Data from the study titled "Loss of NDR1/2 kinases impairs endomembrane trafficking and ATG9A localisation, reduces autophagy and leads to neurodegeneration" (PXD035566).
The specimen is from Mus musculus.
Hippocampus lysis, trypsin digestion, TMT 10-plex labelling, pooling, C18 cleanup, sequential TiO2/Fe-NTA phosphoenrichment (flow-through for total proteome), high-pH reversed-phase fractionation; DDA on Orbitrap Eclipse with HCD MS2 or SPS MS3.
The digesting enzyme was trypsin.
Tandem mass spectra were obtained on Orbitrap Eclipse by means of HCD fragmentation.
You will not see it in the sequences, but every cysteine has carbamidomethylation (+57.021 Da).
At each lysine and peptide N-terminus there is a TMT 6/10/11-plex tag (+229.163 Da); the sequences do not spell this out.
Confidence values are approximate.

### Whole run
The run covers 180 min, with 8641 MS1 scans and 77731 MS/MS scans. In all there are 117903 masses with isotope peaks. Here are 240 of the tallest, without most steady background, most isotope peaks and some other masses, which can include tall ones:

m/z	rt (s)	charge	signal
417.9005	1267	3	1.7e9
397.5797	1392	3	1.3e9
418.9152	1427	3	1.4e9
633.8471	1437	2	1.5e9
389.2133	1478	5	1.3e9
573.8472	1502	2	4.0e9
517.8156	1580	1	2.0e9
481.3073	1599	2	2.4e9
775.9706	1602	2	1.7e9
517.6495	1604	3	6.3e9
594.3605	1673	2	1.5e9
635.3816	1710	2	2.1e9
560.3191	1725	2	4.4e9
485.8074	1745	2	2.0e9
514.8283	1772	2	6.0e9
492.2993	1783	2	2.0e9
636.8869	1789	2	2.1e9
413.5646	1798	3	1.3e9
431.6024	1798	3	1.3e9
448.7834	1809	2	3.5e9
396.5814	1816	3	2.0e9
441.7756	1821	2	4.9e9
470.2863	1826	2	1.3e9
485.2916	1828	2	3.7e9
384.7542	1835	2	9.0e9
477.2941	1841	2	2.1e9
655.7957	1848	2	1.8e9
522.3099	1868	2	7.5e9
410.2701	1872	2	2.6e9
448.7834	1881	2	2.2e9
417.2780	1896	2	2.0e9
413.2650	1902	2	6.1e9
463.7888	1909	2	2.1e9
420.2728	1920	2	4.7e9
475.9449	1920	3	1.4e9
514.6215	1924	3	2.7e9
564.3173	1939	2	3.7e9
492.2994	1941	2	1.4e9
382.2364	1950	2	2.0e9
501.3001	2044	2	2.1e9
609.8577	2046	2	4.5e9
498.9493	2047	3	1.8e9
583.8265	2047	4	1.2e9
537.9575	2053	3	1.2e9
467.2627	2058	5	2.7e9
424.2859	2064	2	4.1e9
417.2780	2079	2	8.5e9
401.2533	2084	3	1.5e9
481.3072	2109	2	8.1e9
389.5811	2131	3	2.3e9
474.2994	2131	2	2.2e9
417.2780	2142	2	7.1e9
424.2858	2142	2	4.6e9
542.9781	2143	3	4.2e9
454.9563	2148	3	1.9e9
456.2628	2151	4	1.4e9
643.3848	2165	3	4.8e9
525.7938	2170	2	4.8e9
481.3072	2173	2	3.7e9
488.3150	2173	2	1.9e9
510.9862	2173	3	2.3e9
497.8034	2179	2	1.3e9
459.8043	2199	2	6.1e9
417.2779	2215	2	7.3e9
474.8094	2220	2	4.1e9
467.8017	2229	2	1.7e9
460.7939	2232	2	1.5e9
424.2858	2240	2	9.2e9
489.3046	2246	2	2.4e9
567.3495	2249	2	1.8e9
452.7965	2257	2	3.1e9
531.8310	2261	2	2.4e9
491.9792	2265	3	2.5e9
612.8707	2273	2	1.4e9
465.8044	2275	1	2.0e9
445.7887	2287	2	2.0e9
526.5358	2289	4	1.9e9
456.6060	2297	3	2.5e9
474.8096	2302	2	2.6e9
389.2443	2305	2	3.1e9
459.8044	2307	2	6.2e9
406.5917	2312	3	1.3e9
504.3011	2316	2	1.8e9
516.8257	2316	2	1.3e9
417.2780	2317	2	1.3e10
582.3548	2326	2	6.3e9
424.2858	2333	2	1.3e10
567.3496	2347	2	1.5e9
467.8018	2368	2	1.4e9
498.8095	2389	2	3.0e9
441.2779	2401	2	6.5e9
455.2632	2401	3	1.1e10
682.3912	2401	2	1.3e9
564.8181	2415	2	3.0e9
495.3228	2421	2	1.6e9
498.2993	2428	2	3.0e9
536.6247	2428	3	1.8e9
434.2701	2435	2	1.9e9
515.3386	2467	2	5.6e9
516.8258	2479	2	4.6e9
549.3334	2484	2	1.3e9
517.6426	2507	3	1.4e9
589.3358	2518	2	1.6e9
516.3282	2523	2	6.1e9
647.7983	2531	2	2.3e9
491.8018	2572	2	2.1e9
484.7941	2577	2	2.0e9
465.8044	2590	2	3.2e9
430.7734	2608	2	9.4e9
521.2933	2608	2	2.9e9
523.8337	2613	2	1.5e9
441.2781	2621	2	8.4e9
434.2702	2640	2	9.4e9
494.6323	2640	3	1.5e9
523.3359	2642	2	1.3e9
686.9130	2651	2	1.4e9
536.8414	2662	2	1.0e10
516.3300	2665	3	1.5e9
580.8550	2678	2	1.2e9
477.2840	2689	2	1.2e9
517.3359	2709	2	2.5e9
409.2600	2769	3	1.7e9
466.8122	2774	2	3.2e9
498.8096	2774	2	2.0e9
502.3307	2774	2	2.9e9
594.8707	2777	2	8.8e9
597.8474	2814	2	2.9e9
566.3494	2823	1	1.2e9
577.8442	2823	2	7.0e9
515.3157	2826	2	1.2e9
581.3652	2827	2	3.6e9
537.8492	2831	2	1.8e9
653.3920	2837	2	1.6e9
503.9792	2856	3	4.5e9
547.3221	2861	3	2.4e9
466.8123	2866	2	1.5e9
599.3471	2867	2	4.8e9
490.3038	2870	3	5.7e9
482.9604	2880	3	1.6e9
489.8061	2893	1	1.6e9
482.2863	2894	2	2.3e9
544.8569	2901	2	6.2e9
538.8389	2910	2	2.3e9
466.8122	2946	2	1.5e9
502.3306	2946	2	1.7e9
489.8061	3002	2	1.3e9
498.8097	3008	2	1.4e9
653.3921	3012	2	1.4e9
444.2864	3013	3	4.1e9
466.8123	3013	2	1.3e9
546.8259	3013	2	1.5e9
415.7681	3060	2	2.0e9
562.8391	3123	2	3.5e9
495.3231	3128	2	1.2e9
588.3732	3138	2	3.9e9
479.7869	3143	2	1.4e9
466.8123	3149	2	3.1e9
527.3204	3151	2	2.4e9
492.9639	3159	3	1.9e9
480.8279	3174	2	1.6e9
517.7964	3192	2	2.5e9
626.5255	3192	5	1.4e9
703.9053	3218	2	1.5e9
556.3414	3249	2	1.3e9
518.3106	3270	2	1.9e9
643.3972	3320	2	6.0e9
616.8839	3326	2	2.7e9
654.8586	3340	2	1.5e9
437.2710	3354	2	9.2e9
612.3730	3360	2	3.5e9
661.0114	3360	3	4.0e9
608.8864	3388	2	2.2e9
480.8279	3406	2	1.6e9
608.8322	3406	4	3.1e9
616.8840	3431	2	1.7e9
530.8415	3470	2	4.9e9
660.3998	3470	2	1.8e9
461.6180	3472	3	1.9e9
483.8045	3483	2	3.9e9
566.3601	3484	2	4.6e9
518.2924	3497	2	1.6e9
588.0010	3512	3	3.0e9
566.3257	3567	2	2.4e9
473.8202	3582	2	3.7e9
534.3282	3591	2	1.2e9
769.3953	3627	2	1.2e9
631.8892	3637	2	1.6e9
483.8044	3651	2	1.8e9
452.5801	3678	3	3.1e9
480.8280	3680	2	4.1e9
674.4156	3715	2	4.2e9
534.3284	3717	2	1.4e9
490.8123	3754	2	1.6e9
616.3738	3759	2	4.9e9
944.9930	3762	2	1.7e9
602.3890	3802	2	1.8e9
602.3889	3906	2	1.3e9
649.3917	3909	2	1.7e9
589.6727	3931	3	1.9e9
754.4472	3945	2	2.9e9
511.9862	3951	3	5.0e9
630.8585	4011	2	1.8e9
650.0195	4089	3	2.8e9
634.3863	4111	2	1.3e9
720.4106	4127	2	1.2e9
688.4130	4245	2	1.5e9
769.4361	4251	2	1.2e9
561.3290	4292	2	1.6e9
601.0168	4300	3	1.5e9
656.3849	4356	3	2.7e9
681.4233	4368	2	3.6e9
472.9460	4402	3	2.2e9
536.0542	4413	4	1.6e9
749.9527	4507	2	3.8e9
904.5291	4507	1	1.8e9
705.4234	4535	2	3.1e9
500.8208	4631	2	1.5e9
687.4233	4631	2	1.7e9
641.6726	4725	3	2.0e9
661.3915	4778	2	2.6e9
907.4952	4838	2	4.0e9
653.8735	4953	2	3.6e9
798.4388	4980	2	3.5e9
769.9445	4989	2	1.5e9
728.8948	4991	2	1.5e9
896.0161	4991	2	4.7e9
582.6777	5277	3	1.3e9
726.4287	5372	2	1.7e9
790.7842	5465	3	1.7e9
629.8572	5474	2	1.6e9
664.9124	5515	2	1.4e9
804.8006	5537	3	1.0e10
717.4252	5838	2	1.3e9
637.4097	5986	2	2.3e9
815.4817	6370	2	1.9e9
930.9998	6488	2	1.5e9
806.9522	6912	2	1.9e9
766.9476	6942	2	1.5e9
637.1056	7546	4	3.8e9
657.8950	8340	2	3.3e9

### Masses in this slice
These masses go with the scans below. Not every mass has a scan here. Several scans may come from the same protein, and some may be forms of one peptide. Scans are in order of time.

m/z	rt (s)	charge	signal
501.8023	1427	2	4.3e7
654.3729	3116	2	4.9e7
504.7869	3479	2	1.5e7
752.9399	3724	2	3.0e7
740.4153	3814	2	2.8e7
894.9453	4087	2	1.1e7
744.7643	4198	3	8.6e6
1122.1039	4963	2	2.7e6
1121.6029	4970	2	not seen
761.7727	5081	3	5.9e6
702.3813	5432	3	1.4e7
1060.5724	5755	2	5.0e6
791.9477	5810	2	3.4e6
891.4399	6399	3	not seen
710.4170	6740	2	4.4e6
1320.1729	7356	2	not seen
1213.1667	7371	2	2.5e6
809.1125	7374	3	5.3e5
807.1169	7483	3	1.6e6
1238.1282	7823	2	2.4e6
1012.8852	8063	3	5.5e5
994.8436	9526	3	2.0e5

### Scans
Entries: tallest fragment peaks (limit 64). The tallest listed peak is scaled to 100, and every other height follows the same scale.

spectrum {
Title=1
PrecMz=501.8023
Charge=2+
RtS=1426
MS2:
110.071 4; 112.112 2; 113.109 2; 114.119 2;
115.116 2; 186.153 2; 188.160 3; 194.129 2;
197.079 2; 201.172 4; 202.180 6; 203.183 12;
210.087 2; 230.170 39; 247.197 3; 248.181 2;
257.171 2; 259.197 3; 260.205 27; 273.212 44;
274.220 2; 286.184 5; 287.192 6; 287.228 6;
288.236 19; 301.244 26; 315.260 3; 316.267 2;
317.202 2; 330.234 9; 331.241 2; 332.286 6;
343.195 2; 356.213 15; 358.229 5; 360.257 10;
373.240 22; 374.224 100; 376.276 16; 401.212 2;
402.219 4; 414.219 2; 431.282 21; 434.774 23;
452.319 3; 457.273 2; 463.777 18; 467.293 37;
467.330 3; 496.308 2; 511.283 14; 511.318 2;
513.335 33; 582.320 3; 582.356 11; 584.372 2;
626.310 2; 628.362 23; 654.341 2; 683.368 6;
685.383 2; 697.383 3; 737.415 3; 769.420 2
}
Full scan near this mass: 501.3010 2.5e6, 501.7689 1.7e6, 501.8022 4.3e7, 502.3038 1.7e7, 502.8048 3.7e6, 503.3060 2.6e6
Peak identities: no assignments
Proposed peptide: no peptide assigned

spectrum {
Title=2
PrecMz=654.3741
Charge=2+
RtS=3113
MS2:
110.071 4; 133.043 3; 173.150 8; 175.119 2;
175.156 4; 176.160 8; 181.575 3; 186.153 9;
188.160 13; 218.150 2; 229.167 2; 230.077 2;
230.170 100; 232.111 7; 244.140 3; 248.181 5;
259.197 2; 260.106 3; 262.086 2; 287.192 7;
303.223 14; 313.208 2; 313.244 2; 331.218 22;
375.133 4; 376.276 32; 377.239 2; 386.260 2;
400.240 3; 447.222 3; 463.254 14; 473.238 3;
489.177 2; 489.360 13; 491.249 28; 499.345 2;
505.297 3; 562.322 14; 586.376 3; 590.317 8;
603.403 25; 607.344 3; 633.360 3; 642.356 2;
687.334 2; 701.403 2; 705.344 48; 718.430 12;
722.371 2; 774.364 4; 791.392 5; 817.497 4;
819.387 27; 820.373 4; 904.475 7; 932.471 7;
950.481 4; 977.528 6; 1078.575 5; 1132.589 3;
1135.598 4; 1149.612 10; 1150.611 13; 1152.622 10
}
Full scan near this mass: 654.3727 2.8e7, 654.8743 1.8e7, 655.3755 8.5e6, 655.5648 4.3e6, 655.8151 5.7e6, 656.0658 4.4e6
Peak identities: 376.276 y1, 489.360 y2, 603.403 y3, 718.430 y4, 817.497 y5, 977.528 y6, 331.218 b1, 491.249 b2, 590.317 b3, 705.344 b4, 819.387 b5, 932.471 b6, 586.376 y3-NH3, 701.403 y4-NH3, 473.238 b2-H2O, 687.334 b4-H2O, 303.223 a1, 463.254 a2, 562.322 a3, 791.392 a5, 904.475 a6, 230.077 internal DN, 232.111 internal CV-CO, 260.106 internal CV, 375.133 internal CVD, 489.177 internal CVDN, 133.043 immonium C(cam), 230.170 whole tag
Proposed peptide: TCVDNLK, 0.99
Protein: Ras GTPase-activating-like protein IQGAP2 (Iqgap2, Q3UQ44)

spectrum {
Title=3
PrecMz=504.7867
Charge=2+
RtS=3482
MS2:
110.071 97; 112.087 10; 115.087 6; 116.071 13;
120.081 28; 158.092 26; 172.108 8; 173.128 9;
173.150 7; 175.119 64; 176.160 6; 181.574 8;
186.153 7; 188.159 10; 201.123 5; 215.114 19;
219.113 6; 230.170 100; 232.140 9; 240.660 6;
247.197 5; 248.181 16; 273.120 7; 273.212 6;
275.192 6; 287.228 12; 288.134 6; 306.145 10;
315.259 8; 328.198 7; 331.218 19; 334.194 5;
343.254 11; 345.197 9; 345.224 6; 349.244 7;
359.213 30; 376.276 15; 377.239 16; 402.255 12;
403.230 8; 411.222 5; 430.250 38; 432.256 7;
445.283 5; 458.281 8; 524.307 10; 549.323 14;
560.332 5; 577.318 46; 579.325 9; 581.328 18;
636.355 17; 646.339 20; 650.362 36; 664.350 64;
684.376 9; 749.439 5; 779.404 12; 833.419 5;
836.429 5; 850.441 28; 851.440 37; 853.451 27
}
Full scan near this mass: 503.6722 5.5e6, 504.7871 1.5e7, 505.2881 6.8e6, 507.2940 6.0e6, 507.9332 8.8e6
Peak identities: 175.119 y1, 232.140 y2, 345.224 y3, 432.256 y4, 579.325 y5, 650.362 y6, 359.213 b1, 430.250 b2, 577.318 b3, 664.350 b4, 158.092 y1-NH3, 215.114 y2-NH3, 328.198 y3-NH3, 646.339 b4-H2O, 331.218 a1, 402.255 a2, 549.323 a3, 636.355 a4, 173.128 internal SI-CO, 201.123 internal SI, 219.113 internal AF, 288.134 internal AFS-H2O, 306.145 internal AFS, 112.087 immonium R-NH3, 120.081 immonium F, 230.170 whole tag
Proposed peptide: EAFSIGR, 0.99
Protein: Protocadherin-8 (Pcdh8, Q7TSK3)

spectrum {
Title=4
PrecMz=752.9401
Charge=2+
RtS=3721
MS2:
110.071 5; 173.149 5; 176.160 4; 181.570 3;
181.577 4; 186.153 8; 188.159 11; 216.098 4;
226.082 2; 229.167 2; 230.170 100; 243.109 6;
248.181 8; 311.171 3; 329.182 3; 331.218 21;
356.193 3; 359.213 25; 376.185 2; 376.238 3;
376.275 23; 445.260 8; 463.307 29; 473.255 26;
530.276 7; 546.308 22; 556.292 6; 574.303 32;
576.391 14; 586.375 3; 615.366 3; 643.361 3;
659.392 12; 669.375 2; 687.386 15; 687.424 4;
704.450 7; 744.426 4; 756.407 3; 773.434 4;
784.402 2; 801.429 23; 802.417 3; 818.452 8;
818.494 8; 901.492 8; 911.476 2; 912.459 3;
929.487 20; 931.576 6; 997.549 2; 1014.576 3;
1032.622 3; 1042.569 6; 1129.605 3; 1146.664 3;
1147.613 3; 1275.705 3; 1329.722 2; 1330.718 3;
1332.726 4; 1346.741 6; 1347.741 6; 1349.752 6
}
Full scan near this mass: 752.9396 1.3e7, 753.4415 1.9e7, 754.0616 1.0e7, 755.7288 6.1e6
Peak identities: 376.275 y1, 463.307 y2, 576.391 y3, 704.450 y4, 818.494 y5, 931.576 y6, 1032.622 y7, 1146.664 y8, 359.213 b1, 473.255 b2, 574.303 b3, 687.386 b4, 801.429 b5, 929.487 b6, 1042.569 b7, 1129.605 b8, 687.424 y4-NH3, 556.292 b3-H2O, 669.375 b4-H2O, 784.402 b5-NH3, 911.476 b6-H2O, 912.459 b6-NH3, 331.218 a1, 445.260 a2, 546.308 a3, 659.392 a4, 773.434 a5, 901.492 a6, 1014.576 a7, 744.426 p-NH3²⁺, 216.098 internal NT, 243.109 internal NQ, 311.171 internal NTL-H2O, 329.182 internal NTL, 356.193 internal LNQ, 230.170 whole tag
Proposed peptide: ENTLNQLSK, 0.99
Protein: Ras GTPase-activating-like protein IQGAP2 (Iqgap2, Q3UQ44)

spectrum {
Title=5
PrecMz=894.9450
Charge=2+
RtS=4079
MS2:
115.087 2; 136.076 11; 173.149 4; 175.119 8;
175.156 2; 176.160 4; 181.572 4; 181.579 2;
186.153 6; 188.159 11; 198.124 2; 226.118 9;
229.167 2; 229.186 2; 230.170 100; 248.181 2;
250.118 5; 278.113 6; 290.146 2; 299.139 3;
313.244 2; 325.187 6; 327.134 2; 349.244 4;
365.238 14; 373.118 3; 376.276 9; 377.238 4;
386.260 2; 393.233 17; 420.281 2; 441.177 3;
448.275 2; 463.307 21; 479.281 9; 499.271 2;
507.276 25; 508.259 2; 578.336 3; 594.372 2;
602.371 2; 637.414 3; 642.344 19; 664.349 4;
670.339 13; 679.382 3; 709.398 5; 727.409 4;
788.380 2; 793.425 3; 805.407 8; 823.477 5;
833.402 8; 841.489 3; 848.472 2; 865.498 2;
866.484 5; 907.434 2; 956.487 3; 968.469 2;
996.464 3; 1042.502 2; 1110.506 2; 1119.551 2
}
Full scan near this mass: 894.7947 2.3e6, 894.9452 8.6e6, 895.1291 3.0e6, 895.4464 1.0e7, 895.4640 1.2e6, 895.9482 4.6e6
Peak identities: 376.276 y1, 463.307 y2, 578.336 y3, 679.382 y4, 793.425 y5, 956.487 y6, 1119.551 y7, 393.233 b1, 507.276 b2, 670.339 b3, 833.402 b4, 996.464 b5, 1110.506 b6, 365.238 a1, 479.281 a2, 642.344 a3, 805.407 a4, 968.469 a5, 441.177 internal NYY, 136.076 immonium Y, 230.170 whole tag
Proposed peptide: YNYYYNTDSK, 0.99
Protein: Ras GTPase-activating-like protein IQGAP2 (Iqgap2, Q3UQ44)

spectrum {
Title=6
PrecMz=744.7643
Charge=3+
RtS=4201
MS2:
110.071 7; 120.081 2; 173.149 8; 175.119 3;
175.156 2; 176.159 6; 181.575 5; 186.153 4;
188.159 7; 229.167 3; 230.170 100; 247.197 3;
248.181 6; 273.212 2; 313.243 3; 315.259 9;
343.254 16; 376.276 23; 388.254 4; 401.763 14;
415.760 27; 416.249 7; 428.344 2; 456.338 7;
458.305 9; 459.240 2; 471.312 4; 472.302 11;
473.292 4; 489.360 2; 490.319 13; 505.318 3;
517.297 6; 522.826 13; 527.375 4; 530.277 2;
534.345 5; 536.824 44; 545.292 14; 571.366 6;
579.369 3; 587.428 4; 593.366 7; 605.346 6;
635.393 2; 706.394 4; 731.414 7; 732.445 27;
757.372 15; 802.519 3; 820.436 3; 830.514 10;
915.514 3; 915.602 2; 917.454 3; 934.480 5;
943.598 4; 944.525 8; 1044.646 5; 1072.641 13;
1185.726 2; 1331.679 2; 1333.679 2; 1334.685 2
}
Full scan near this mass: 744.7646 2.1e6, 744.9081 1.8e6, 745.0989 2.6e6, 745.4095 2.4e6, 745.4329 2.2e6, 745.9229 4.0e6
Peak identities: 376.276 y1, 490.319 y2, 605.346 y3, 706.394 y4, 820.436 y5, 934.480 y6, 587.428 b1, 830.514 b4, 415.760 b4²⁺, 943.598 b5, 472.302 b5²⁺, 1072.641 b6, 536.824 b6²⁺, 1185.726 b7, 593.366 b7²⁺, 473.292 y2-NH3, 917.454 y6-NH3, 802.519 a4, 915.602 a5, 1044.646 a6, 230.170 whole tag
Proposed peptide: KGGEIEILNNTDNK, 0.99
Protein: Ras GTPase-activating-like protein IQGAP2 (Iqgap2, Q3UQ44)

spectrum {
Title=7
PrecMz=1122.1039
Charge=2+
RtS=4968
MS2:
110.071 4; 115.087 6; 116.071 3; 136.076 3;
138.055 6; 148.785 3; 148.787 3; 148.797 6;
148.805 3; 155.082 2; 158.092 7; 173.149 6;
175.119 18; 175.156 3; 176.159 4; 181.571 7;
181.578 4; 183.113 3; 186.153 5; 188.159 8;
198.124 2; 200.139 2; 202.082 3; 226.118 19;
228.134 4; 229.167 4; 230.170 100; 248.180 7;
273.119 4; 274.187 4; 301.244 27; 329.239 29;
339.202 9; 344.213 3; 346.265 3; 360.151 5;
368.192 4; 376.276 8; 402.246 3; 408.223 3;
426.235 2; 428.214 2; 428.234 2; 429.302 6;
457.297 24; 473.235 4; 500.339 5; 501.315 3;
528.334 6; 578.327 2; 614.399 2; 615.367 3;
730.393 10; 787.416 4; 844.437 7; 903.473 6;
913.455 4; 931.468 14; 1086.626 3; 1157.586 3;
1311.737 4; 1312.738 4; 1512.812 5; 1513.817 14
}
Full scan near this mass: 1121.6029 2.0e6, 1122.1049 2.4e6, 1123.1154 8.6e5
Peak identities: 175.119 y1, 274.187 y2, 402.246 y3, 501.315 y4, 614.399 y5, 1086.626 y10, 1311.737 y12, 1512.812 y15, 329.239 b1, 457.297 b2, 528.334 b3, 615.367 b4, 730.393 b5, 787.416 b6, 844.437 b7, 931.468 b8, 158.092 y1-NH3, 913.455 b8-H2O, 301.244 a1, 429.302 a2, 500.339 a3, 903.473 a8, 202.082 internal GGS, 273.119 internal SNA, 339.202 internal PQL, 360.151 internal SSNA, 426.235 internal SPQL, 230.170 whole tag, 1312.738 y12 M+1, 1513.817 y15 M+1
Proposed peptide: VQASDGGSPQLSSNALVQVR with an M+1 precursor, 0.99
Protein: Protocadherin-8 (Pcdh8, Q7TSK3)

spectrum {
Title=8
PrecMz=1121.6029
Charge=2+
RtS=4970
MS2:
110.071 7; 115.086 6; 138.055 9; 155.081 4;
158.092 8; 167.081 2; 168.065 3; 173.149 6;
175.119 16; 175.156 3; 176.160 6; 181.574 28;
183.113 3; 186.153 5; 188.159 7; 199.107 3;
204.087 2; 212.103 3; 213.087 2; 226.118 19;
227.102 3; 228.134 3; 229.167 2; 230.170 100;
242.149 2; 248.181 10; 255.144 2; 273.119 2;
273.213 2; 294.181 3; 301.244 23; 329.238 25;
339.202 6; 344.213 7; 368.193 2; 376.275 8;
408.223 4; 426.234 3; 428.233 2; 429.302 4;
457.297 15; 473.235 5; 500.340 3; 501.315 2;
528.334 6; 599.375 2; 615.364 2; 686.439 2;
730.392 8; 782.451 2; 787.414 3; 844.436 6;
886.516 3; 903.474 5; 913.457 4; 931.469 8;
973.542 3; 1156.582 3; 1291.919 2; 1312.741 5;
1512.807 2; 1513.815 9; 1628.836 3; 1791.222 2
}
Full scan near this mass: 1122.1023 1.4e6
Peak identities: 175.119 y1, 501.315 y4, 886.516 y8, 973.542 y9, 1512.807 y15, 329.238 b1, 457.297 b2, 528.334 b3, 615.364 b4, 730.392 b5, 787.414 b6, 844.436 b7, 931.469 b8, 1156.582 b10, 158.092 y1-NH3, 782.451 y7-NH3, 913.457 b8-H2O, 301.244 a1, 429.302 a2, 500.340 a3, 903.474 a8, 273.119 internal SNA, 339.202 internal PQL, 426.234 internal SPQL, 230.170 whole tag
Proposed peptide: VQASDGGSPQLSSNALVQVR, 0.99
Protein: Protocadherin-8 (Pcdh8, Q7TSK3)

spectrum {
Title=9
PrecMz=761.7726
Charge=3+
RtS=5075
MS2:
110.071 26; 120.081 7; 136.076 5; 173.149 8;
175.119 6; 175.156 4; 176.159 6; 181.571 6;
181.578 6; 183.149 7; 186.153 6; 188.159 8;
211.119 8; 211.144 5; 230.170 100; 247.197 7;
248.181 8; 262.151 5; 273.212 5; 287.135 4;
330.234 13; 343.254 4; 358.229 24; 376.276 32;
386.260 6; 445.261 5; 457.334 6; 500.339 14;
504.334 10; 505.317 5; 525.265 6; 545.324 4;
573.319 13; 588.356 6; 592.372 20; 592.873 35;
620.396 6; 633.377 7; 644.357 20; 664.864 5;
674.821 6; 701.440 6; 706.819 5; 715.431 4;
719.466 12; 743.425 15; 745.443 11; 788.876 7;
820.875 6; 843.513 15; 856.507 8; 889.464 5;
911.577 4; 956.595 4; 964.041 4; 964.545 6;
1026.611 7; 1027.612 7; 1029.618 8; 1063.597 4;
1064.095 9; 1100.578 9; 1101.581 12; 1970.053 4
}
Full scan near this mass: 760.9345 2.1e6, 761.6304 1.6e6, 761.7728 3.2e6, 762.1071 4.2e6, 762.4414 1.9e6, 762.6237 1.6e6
Peak identities: 376.276 y1, 504.334 y2, 633.377 y3, 843.513 y5, 956.595 y6, 592.372 y8²⁺, 358.229 b1, 445.261 b2, 573.319 b3, 644.357 b4, 743.425 b5, 856.507 b6, 1100.578 b8, 330.234 a1, 545.324 a3, 715.431 a5, 287.135 internal SQA, 230.170 whole tag
Proposed peptide: QSQAVIEDARLPLEQK, 0.99
Protein: Ras GTPase-activating-like protein IQGAP2 (Iqgap2, Q3UQ44)

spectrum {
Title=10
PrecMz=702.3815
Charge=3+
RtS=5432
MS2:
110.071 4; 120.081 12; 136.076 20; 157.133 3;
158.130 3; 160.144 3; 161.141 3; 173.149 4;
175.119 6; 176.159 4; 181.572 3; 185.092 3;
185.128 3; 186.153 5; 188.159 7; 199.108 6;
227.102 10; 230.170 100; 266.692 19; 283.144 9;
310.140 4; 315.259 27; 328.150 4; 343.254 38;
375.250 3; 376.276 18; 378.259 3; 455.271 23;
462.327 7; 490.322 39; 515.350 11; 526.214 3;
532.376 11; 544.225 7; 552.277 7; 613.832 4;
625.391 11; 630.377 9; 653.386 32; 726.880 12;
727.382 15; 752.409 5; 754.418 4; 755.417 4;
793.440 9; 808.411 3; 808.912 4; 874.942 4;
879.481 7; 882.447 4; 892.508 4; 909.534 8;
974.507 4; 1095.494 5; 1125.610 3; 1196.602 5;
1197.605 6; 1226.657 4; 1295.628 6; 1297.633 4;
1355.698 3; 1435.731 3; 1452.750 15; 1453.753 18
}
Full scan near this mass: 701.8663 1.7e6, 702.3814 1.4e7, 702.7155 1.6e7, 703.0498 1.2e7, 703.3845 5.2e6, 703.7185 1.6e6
Peak identities: 376.276 y1, 532.376 y2, 266.692 y2²⁺, 909.534 y5, 455.271 y5²⁺, 1125.610 y7, 1226.657 y8, 613.832 y8²⁺, 1355.698 y9, 1452.750 y10, 726.880 y10²⁺, 808.411 y11²⁺, 343.254 b1, 490.322 b2, 653.386 b3, 879.481 b5, 1196.602 b8, 515.350 y2-NH3, 630.377 y3-NH3, 793.440 y4-NH3, 892.508 y5-NH3, 1435.731 y10-NH3, 315.259 a1, 462.327 a2, 625.391 a3, 199.108 internal PE-CO, 227.102 internal PE, 310.140 internal PET-H2O, 328.150 internal PET, 544.225 internal PETTD, 120.081 immonium F, 136.076 immonium Y, 230.170 whole tag, 727.382 y10²⁺ M+1, 808.912 y11²⁺ M+1, 1197.605 b8 M+1, 1453.753 y10 M+1
Proposed peptide: IFYPETTDVYDRK, 0.99
Protein: Ras GTPase-activating-like protein IQGAP2 (Iqgap2, Q3UQ44)

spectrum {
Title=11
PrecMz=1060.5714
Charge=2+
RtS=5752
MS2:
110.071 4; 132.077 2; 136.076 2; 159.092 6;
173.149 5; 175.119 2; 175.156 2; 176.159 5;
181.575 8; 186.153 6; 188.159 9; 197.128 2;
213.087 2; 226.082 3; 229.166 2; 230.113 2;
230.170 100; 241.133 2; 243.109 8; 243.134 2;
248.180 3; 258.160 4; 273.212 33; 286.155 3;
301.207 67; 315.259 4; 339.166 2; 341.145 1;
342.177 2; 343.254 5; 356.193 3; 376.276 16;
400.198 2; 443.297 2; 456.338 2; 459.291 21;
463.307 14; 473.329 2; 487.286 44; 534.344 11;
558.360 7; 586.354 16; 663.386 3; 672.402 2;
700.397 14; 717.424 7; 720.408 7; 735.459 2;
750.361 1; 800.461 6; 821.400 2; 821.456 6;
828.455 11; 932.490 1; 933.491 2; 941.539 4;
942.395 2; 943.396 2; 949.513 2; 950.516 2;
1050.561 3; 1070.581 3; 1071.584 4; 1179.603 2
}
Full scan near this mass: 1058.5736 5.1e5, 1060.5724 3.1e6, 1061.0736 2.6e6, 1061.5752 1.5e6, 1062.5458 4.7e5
Peak identities: 376.276 y1, 463.307 y2, 534.344 y3, 663.386 y4, 720.408 y5, 821.456 y6, 949.513 y7, 1050.561 y8, 1179.603 y9, 301.207 b1, 487.286 b2, 586.354 b3, 700.397 b4, 828.455 b5, 941.539 b6, 1070.581 b7, 932.490 y7-NH3, 273.212 a1, 459.291 a2, 558.360 a3, 672.402 a4, 800.461 a5, 230.113 internal TQ, 243.109 internal NQ, 243.134 internal LE, 258.160 internal WV-CO, 286.155 internal WV, 342.177 internal VNQ, 356.193 internal NQL, 400.198 internal WVN, 159.092 immonium W, 230.170 whole tag, 950.516 y7 M+1, 1071.584 b7 M+1
Proposed peptide: AWVNQLETQTGEASK, 0.99
Protein: Ras GTPase-activating-like protein IQGAP2 (Iqgap2, Q3UQ44)

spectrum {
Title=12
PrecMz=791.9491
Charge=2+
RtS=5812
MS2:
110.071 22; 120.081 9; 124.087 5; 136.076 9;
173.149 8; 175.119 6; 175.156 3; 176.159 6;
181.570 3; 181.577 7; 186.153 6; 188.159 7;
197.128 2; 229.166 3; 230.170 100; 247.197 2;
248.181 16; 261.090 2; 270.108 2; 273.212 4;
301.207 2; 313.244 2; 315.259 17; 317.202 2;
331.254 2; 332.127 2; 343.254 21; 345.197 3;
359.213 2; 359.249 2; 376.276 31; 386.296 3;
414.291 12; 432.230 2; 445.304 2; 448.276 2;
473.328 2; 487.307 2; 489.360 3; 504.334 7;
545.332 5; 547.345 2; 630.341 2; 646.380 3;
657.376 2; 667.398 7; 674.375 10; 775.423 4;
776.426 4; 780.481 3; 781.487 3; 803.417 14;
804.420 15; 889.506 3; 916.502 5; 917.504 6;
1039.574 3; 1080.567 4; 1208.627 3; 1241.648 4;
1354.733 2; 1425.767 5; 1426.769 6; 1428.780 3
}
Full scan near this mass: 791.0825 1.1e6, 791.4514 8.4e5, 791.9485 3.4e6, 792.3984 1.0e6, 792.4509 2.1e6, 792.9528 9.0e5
Peak identities: no assignments
Proposed peptide: no peptide assigned

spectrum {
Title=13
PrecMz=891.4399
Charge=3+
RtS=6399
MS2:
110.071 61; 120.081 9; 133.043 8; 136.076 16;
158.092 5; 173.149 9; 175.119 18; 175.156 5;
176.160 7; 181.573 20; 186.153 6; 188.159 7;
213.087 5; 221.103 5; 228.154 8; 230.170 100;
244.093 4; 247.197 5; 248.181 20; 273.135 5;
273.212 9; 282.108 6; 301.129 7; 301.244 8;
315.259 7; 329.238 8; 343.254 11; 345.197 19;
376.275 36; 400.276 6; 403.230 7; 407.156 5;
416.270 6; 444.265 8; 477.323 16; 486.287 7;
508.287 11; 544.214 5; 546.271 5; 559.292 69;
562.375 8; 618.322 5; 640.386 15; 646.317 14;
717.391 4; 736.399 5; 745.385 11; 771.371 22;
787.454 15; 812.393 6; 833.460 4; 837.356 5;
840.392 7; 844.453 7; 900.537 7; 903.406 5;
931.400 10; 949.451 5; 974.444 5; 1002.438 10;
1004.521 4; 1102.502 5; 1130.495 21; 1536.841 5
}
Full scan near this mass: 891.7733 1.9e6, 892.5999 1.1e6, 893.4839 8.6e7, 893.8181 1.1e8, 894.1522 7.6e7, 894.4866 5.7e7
Peak identities: 376.275 y1, 477.323 y2, 640.386 y3, 787.454 y4, 900.537 y5, 345.197 b1, 444.265 b2, 559.292 b3, 771.371 b5, 931.400 b6, 1002.438 b7, 1130.495 b8, 837.356 b12²⁺, 416.270 a2, 903.406 a6, 974.444 a7, 1102.502 a8, 213.087 internal DP, 244.093 internal QD, 273.135 internal HY-CO, 301.129 internal HY, 407.156 internal YQD, 544.214 internal HYQD, 110.071 immonium H, 120.081 immonium F, 133.043 immonium C(cam), 136.076 immonium Y, 230.170 whole tag
Proposed peptide: DVDPDCAQHYQDVLFYTK, 0.99
Protein: Ras GTPase-activating-like protein IQGAP2 (Iqgap2, Q3UQ44)
Likely interfering peptide: QGACVVTGSEDMCVHFFDVER (3+), giving 175.119 y1, 403.230 y3, 486.287 b3, 646.317 b4, 745.385 b5, 812.393 y6, 844.453 b6, 949.451 y7

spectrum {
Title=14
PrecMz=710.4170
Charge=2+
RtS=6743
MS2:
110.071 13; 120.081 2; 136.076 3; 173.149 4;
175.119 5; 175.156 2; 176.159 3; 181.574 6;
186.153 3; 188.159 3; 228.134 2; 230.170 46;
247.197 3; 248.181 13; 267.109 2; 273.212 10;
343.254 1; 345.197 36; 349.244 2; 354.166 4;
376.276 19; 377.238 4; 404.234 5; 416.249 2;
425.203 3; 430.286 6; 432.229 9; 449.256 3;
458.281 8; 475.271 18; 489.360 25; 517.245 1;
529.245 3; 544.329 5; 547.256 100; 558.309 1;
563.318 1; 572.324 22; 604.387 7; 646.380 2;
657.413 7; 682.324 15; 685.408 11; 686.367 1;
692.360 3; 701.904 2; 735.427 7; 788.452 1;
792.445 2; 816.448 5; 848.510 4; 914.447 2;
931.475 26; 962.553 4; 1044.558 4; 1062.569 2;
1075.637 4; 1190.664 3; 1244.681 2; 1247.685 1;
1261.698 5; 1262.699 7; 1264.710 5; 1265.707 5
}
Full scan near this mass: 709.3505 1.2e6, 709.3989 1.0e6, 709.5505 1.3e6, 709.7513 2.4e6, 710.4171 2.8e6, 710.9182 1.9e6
Peak identities: 376.276 y1, 489.360 y2, 604.387 y3, 735.427 y4, 848.510 y5, 962.553 y6, 1075.637 y7, 345.197 b1, 458.281 b2, 572.324 b3, 685.408 b4, 816.448 b5, 931.475 b6, 1044.558 b7, 416.249 y5-NH3²⁺, 914.447 b6-NH3, 430.286 a2, 544.329 a3, 657.413 a4, 788.452 a5, 701.904 p-NH3²⁺, 230.170 whole tag
Proposed peptide: DLNLMDIK, 0.99
Protein: Ras GTPase-activating-like protein IQGAP2 (Iqgap2, Q3UQ44) (or a close relative)

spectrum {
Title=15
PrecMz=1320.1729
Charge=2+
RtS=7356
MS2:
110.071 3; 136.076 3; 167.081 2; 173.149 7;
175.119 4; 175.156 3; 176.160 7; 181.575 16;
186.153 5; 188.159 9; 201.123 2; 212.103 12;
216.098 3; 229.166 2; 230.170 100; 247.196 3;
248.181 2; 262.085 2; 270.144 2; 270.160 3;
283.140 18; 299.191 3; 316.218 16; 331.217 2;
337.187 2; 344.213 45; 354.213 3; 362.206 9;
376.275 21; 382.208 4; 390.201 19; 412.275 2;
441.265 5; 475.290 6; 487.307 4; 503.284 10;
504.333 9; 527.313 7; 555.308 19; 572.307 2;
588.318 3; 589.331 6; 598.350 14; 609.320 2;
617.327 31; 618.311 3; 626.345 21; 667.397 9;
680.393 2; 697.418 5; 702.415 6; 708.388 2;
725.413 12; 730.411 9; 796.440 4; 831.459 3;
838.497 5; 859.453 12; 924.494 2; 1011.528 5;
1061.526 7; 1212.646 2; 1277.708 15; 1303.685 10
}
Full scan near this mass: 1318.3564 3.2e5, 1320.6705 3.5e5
Peak identities: 376.275 y1, 504.333 y2, 667.397 y3, 796.440 y4, 924.494 y5, 1011.528 y6, 344.213 b1, 441.265 b2, 555.308 b3, 626.345 b4, 725.413 b5, 838.497 b6, 487.307 y2-NH3, 609.320 b4-NH3, 708.388 b5-NH3, 316.218 a1, 527.313 a3, 598.350 a4, 697.418 a5, 283.140 internal PNA, 382.208 internal PNAV, 136.076 immonium Y, 230.170 whole tag
Proposed peptide: NPNAVLTCVDDSLSQEYQK, 0.99
Protein: Ras GTPase-activating-like protein IQGAP2 (Iqgap2, Q3UQ44)

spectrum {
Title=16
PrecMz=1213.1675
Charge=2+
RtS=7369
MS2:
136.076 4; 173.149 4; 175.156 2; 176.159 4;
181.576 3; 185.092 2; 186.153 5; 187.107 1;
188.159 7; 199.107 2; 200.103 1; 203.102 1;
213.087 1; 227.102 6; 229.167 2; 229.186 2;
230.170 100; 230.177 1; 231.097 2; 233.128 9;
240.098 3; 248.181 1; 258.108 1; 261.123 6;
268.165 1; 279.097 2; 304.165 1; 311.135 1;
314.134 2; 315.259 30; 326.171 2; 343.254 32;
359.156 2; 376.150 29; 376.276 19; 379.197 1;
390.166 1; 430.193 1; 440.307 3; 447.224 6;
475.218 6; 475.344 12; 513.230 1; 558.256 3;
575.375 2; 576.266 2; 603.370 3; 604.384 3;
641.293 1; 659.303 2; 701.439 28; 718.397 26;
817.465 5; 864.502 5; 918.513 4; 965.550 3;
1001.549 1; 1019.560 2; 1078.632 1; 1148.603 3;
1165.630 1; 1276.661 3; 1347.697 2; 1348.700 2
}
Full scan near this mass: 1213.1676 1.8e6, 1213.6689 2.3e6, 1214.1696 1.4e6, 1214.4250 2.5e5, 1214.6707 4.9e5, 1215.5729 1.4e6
Peak identities: 376.276 y1, 475.344 y2, 604.384 y3, 701.439 y4, 864.502 y5, 965.550 y6, 1078.632 y7, 343.254 b1, 440.307 b2, 603.370 b3, 718.397 b4, 817.465 b5, 918.513 b6, 1019.560 b7, 1148.603 b8, 1276.661 b9, 1347.697 b10, 1001.549 b7-H2O, 315.259 a1, 575.375 a3, 185.092 internal TT-H2O, 199.107 internal PE-CO, 200.103 internal QA, 203.102 internal TT, 213.087 internal TE-H2O, 227.102 internal PE, 231.097 internal TE, 233.128 internal PY-CO, 240.098 internal EQ-H2O, 258.108 internal EQ, 261.123 internal PY, 279.097 internal YD, 326.171 internal PEV, 359.156 internal TEQ, 376.150 internal PYD, 390.166 internal YPE, 430.193 internal TEQA, 475.218 internal PYDV, 576.266 internal PYDVT, 136.076 immonium Y, 230.170 whole tag, 1348.700 b10 M+1
Proposed peptide: LPYDVTTEQALTYPEVK, 0.99
Protein: Ras GTPase-activating-like protein IQGAP2 (Iqgap2, Q3UQ44)

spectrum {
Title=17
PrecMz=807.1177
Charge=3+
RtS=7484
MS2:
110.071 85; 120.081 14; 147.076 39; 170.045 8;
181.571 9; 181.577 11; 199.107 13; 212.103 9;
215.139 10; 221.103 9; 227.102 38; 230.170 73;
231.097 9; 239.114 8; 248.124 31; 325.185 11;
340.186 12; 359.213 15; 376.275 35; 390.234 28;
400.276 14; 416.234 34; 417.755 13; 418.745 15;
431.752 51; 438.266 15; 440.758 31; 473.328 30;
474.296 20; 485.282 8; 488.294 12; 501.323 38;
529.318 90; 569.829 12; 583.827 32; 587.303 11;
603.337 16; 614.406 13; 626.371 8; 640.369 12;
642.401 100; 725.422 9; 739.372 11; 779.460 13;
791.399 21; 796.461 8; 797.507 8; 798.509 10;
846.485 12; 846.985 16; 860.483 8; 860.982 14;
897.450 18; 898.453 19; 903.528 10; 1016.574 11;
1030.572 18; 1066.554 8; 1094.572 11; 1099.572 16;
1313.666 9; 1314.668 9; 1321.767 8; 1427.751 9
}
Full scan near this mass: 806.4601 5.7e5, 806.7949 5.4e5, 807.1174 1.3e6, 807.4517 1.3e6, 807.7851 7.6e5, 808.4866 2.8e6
Peak identities: 147.076 y1, 248.124 y2, 587.303 y5, 1099.572 y9, 1313.666 y11, 359.213 b1, 416.234 b2, 529.318 b3, 642.401 b4, 779.460 b5, 390.234 b5²⁺, 440.758 b6²⁺, 860.483 b13²⁺, 231.097 y2-NH3, 431.752 b6-H2O²⁺, 488.294 b7-H2O²⁺, 501.323 a3, 614.406 a4, 199.107 internal PE-CO, 215.139 internal TL, 221.103 internal HT-H2O, 227.102 internal PE, 239.114 internal HT, 340.186 internal EIP, 110.071 immonium H, 230.170 whole tag, 860.982 b13²⁺ M+1, 1314.668 y11 M+1
Proposed peptide: EGIIHTLIVDNREIPELTQ, 0.99
Protein: Fas apoptotic inhibitory molecule 1 (Faim, Q9WUD8)

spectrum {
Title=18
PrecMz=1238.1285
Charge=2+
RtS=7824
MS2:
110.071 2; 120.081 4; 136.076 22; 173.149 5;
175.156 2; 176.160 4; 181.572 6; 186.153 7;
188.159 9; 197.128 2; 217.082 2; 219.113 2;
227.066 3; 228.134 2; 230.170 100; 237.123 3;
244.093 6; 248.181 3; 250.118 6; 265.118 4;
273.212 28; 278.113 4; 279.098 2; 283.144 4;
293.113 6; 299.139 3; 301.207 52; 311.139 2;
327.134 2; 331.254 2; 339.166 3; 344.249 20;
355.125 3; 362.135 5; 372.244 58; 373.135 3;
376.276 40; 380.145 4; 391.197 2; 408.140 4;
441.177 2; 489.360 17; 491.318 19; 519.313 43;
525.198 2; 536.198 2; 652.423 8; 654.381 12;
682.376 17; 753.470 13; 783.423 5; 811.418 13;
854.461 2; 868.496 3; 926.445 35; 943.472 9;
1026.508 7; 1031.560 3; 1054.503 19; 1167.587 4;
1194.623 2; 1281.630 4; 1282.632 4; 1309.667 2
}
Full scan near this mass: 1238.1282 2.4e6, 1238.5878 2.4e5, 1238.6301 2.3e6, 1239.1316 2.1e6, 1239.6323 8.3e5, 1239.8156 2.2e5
Peak identities: 376.276 y1, 489.360 y2, 652.423 y3, 753.470 y4, 868.496 y5, 1031.560 y6, 1194.623 y7, 301.207 b1, 372.244 b2, 519.313 b3, 682.376 b4, 811.418 b5, 926.445 b6, 1054.503 b7, 1167.587 b8, 1281.630 b9, 273.212 a1, 344.249 a2, 491.318 a3, 654.381 a4, 783.423 a5, 1026.508 a7, 217.082 internal DT, 219.113 internal AF, 228.134 internal IN, 237.123 internal TY-CO, 244.093 internal DQ, 250.118 internal NY-CO, 265.118 internal TY, 278.113 internal NY, 279.098 internal YD, 283.144 internal FY-CO, 293.113 internal YE, 299.139 internal YY-CO, 311.139 internal FY, 327.134 internal YY, 355.125 internal EDQ-H2O, 362.135 internal YDT-H2O, 373.135 internal EDQ, 380.145 internal YDT, 391.197 internal INY, 408.140 internal YED, 441.177 internal NYY, 536.198 internal YEDQ, 120.081 immonium F, 136.076 immonium Y, 230.170 whole tag, 1282.632 b9 M+1
Proposed peptide: AAFYEDQINYYDTYIK, 0.99
Protein: Ras GTPase-activating-like protein IQGAP2 (Iqgap2, Q3UQ44)

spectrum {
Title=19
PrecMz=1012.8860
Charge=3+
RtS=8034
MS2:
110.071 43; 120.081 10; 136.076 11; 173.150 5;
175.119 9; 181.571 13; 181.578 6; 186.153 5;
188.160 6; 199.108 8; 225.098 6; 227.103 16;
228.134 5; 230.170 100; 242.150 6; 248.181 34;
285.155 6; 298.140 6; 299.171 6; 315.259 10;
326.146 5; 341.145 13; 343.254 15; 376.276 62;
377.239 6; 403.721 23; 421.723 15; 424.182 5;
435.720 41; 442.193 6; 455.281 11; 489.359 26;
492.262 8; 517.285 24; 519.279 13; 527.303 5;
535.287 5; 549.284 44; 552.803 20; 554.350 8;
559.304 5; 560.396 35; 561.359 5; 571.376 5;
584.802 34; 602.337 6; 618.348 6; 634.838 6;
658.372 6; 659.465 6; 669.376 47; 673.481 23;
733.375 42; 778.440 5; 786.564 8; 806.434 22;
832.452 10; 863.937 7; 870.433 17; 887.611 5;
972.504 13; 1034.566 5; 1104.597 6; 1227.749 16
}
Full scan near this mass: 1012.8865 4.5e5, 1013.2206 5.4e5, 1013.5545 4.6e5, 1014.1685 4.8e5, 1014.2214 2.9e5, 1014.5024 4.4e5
Peak identities: 376.276 y1, 489.359 y2, 560.396 y3, 673.481 y4, 786.564 y5, 887.611 y6, 1227.749 y9, 519.279 b3, 618.348 b4, 733.375 b5, 870.433 b6, 435.720 b6²⁺, 492.262 b7²⁺, 549.284 b8²⁺, 584.802 b9²⁺, 455.281 b3-CH4SO, 554.350 b4-CH4SO, 669.376 b5-CH4SO, 806.434 b6-CH4SO, 1104.597 b9-CH4SO, 199.108 internal PE-CO, 227.103 internal PE, 228.134 internal IN, 242.150 internal LQ, 285.155 internal NAV, 299.171 internal INA, 341.145 internal PEN, 442.193 internal PENT, 110.071 immonium H, 230.170 whole tag
Proposed peptide: M[+15.9949]AAVDHINAVLQEGDPENTLLALK, 0.99
Protein: Ras GTPase-activating-like protein IQGAP2 (Iqgap2, Q3UQ44)

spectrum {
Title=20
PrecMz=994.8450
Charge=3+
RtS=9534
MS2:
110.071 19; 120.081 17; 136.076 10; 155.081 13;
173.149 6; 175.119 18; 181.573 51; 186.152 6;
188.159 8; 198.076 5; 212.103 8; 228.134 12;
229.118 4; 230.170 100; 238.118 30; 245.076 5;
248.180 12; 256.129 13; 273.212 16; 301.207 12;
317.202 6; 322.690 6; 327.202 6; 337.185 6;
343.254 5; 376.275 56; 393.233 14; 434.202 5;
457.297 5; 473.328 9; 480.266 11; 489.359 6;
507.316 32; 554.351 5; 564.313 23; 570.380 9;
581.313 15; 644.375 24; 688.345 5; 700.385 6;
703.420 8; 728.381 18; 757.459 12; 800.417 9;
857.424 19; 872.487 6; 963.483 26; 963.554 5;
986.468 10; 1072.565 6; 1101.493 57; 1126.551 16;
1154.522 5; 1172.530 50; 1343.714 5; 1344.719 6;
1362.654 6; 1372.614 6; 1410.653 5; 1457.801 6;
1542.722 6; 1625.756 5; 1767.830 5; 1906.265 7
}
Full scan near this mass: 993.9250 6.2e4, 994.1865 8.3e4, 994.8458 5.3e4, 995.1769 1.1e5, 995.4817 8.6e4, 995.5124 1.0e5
Peak identities: 376.275 y1, 507.316 y2, 644.375 y3, 322.690 y3²⁺, 757.459 y4, 872.487 y5, 1072.565 y7, 1343.714 y10, 393.233 b1, 480.266 b2, 581.313 b3, 728.381 b4, 857.424 b5, 986.468 b6, 1101.493 b7, 1172.530 b8, 1154.522 b8-H2O, 700.385 a4, 155.081 internal PG, 229.118 internal DL, 238.118 internal PGT-H2O, 245.076 internal ED, 256.129 internal PGT, 110.071 immonium H, 120.081 immonium F, 136.076 immonium Y, 230.170 whole tag, 1344.719 y10 M+1
Proposed peptide: YSTFEEDAPGTVIGTLAEDLHMK, 0.99
Protein: Protocadherin-8 (Pcdh8, Q7TSK3)

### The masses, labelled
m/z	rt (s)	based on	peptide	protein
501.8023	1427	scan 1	no label	-
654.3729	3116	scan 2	TCVDNLK	Iqgap2
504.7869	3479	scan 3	EAFSIGR	Pcdh8
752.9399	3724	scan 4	ENTLNQLSK	Iqgap2
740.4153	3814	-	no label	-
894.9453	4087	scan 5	YNYYYNTDSK	Iqgap2
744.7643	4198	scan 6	KGGEIEILNNTDNK	Iqgap2
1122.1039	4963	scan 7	VQASDGGSPQLSSNALVQVR with an M+1 precursor	Pcdh8
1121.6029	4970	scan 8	VQASDGGSPQLSSNALVQVR	Pcdh8
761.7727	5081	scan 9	QSQAVIEDARLPLEQK	Iqgap2
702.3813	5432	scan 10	IFYPETTDVYDRK	Iqgap2
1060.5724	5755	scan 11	AWVNQLETQTGEASK	Iqgap2
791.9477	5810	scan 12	no label	-
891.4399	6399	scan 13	DVDPDCAQHYQDVLFYTK	Iqgap2
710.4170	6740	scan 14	DLNLMDIK	Iqgap2 (or a close relative)
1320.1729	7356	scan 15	NPNAVLTCVDDSLSQEYQK	Iqgap2
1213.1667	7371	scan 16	LPYDVTTEQALTYPEVK	Iqgap2
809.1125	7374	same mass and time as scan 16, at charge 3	LPYDVTTEQALTYPEVK	Iqgap2
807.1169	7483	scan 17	EGIIHTLIVDNREIPELTQ	Faim
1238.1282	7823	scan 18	AAFYEDQINYYDTYIK	Iqgap2
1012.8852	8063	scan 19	M[+15.9949]AAVDHINAVLQEGDPENTLLALK	Iqgap2
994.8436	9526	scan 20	YSTFEEDAPGTVIGTLAEDLHMK	Pcdh8

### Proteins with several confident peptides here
- Scans 2, 4, 5, 6, 9, 10, 11, 13, 14, 15, 16, 18 and 19: 13 peptides of Ras GTPase-activating-like protein IQGAP2 (Iqgap2, Q3UQ44). These scans cover residues 128-140, 239-257, 304-327, 485-502, 609-618, 824-831, 856-869, 1010-1041, 1267-1275, 1355-1370 and 1432-1454 of its 1575 residues. 1 of the peptides could also come from a close relative.
- Scans 3, 7, 8 and 20: 3 peptides of Protocadherin-8 (Pcdh8, Q7TSK3). These scans cover residues 34-56, 579-598 and 660-666 of its 1070 residues.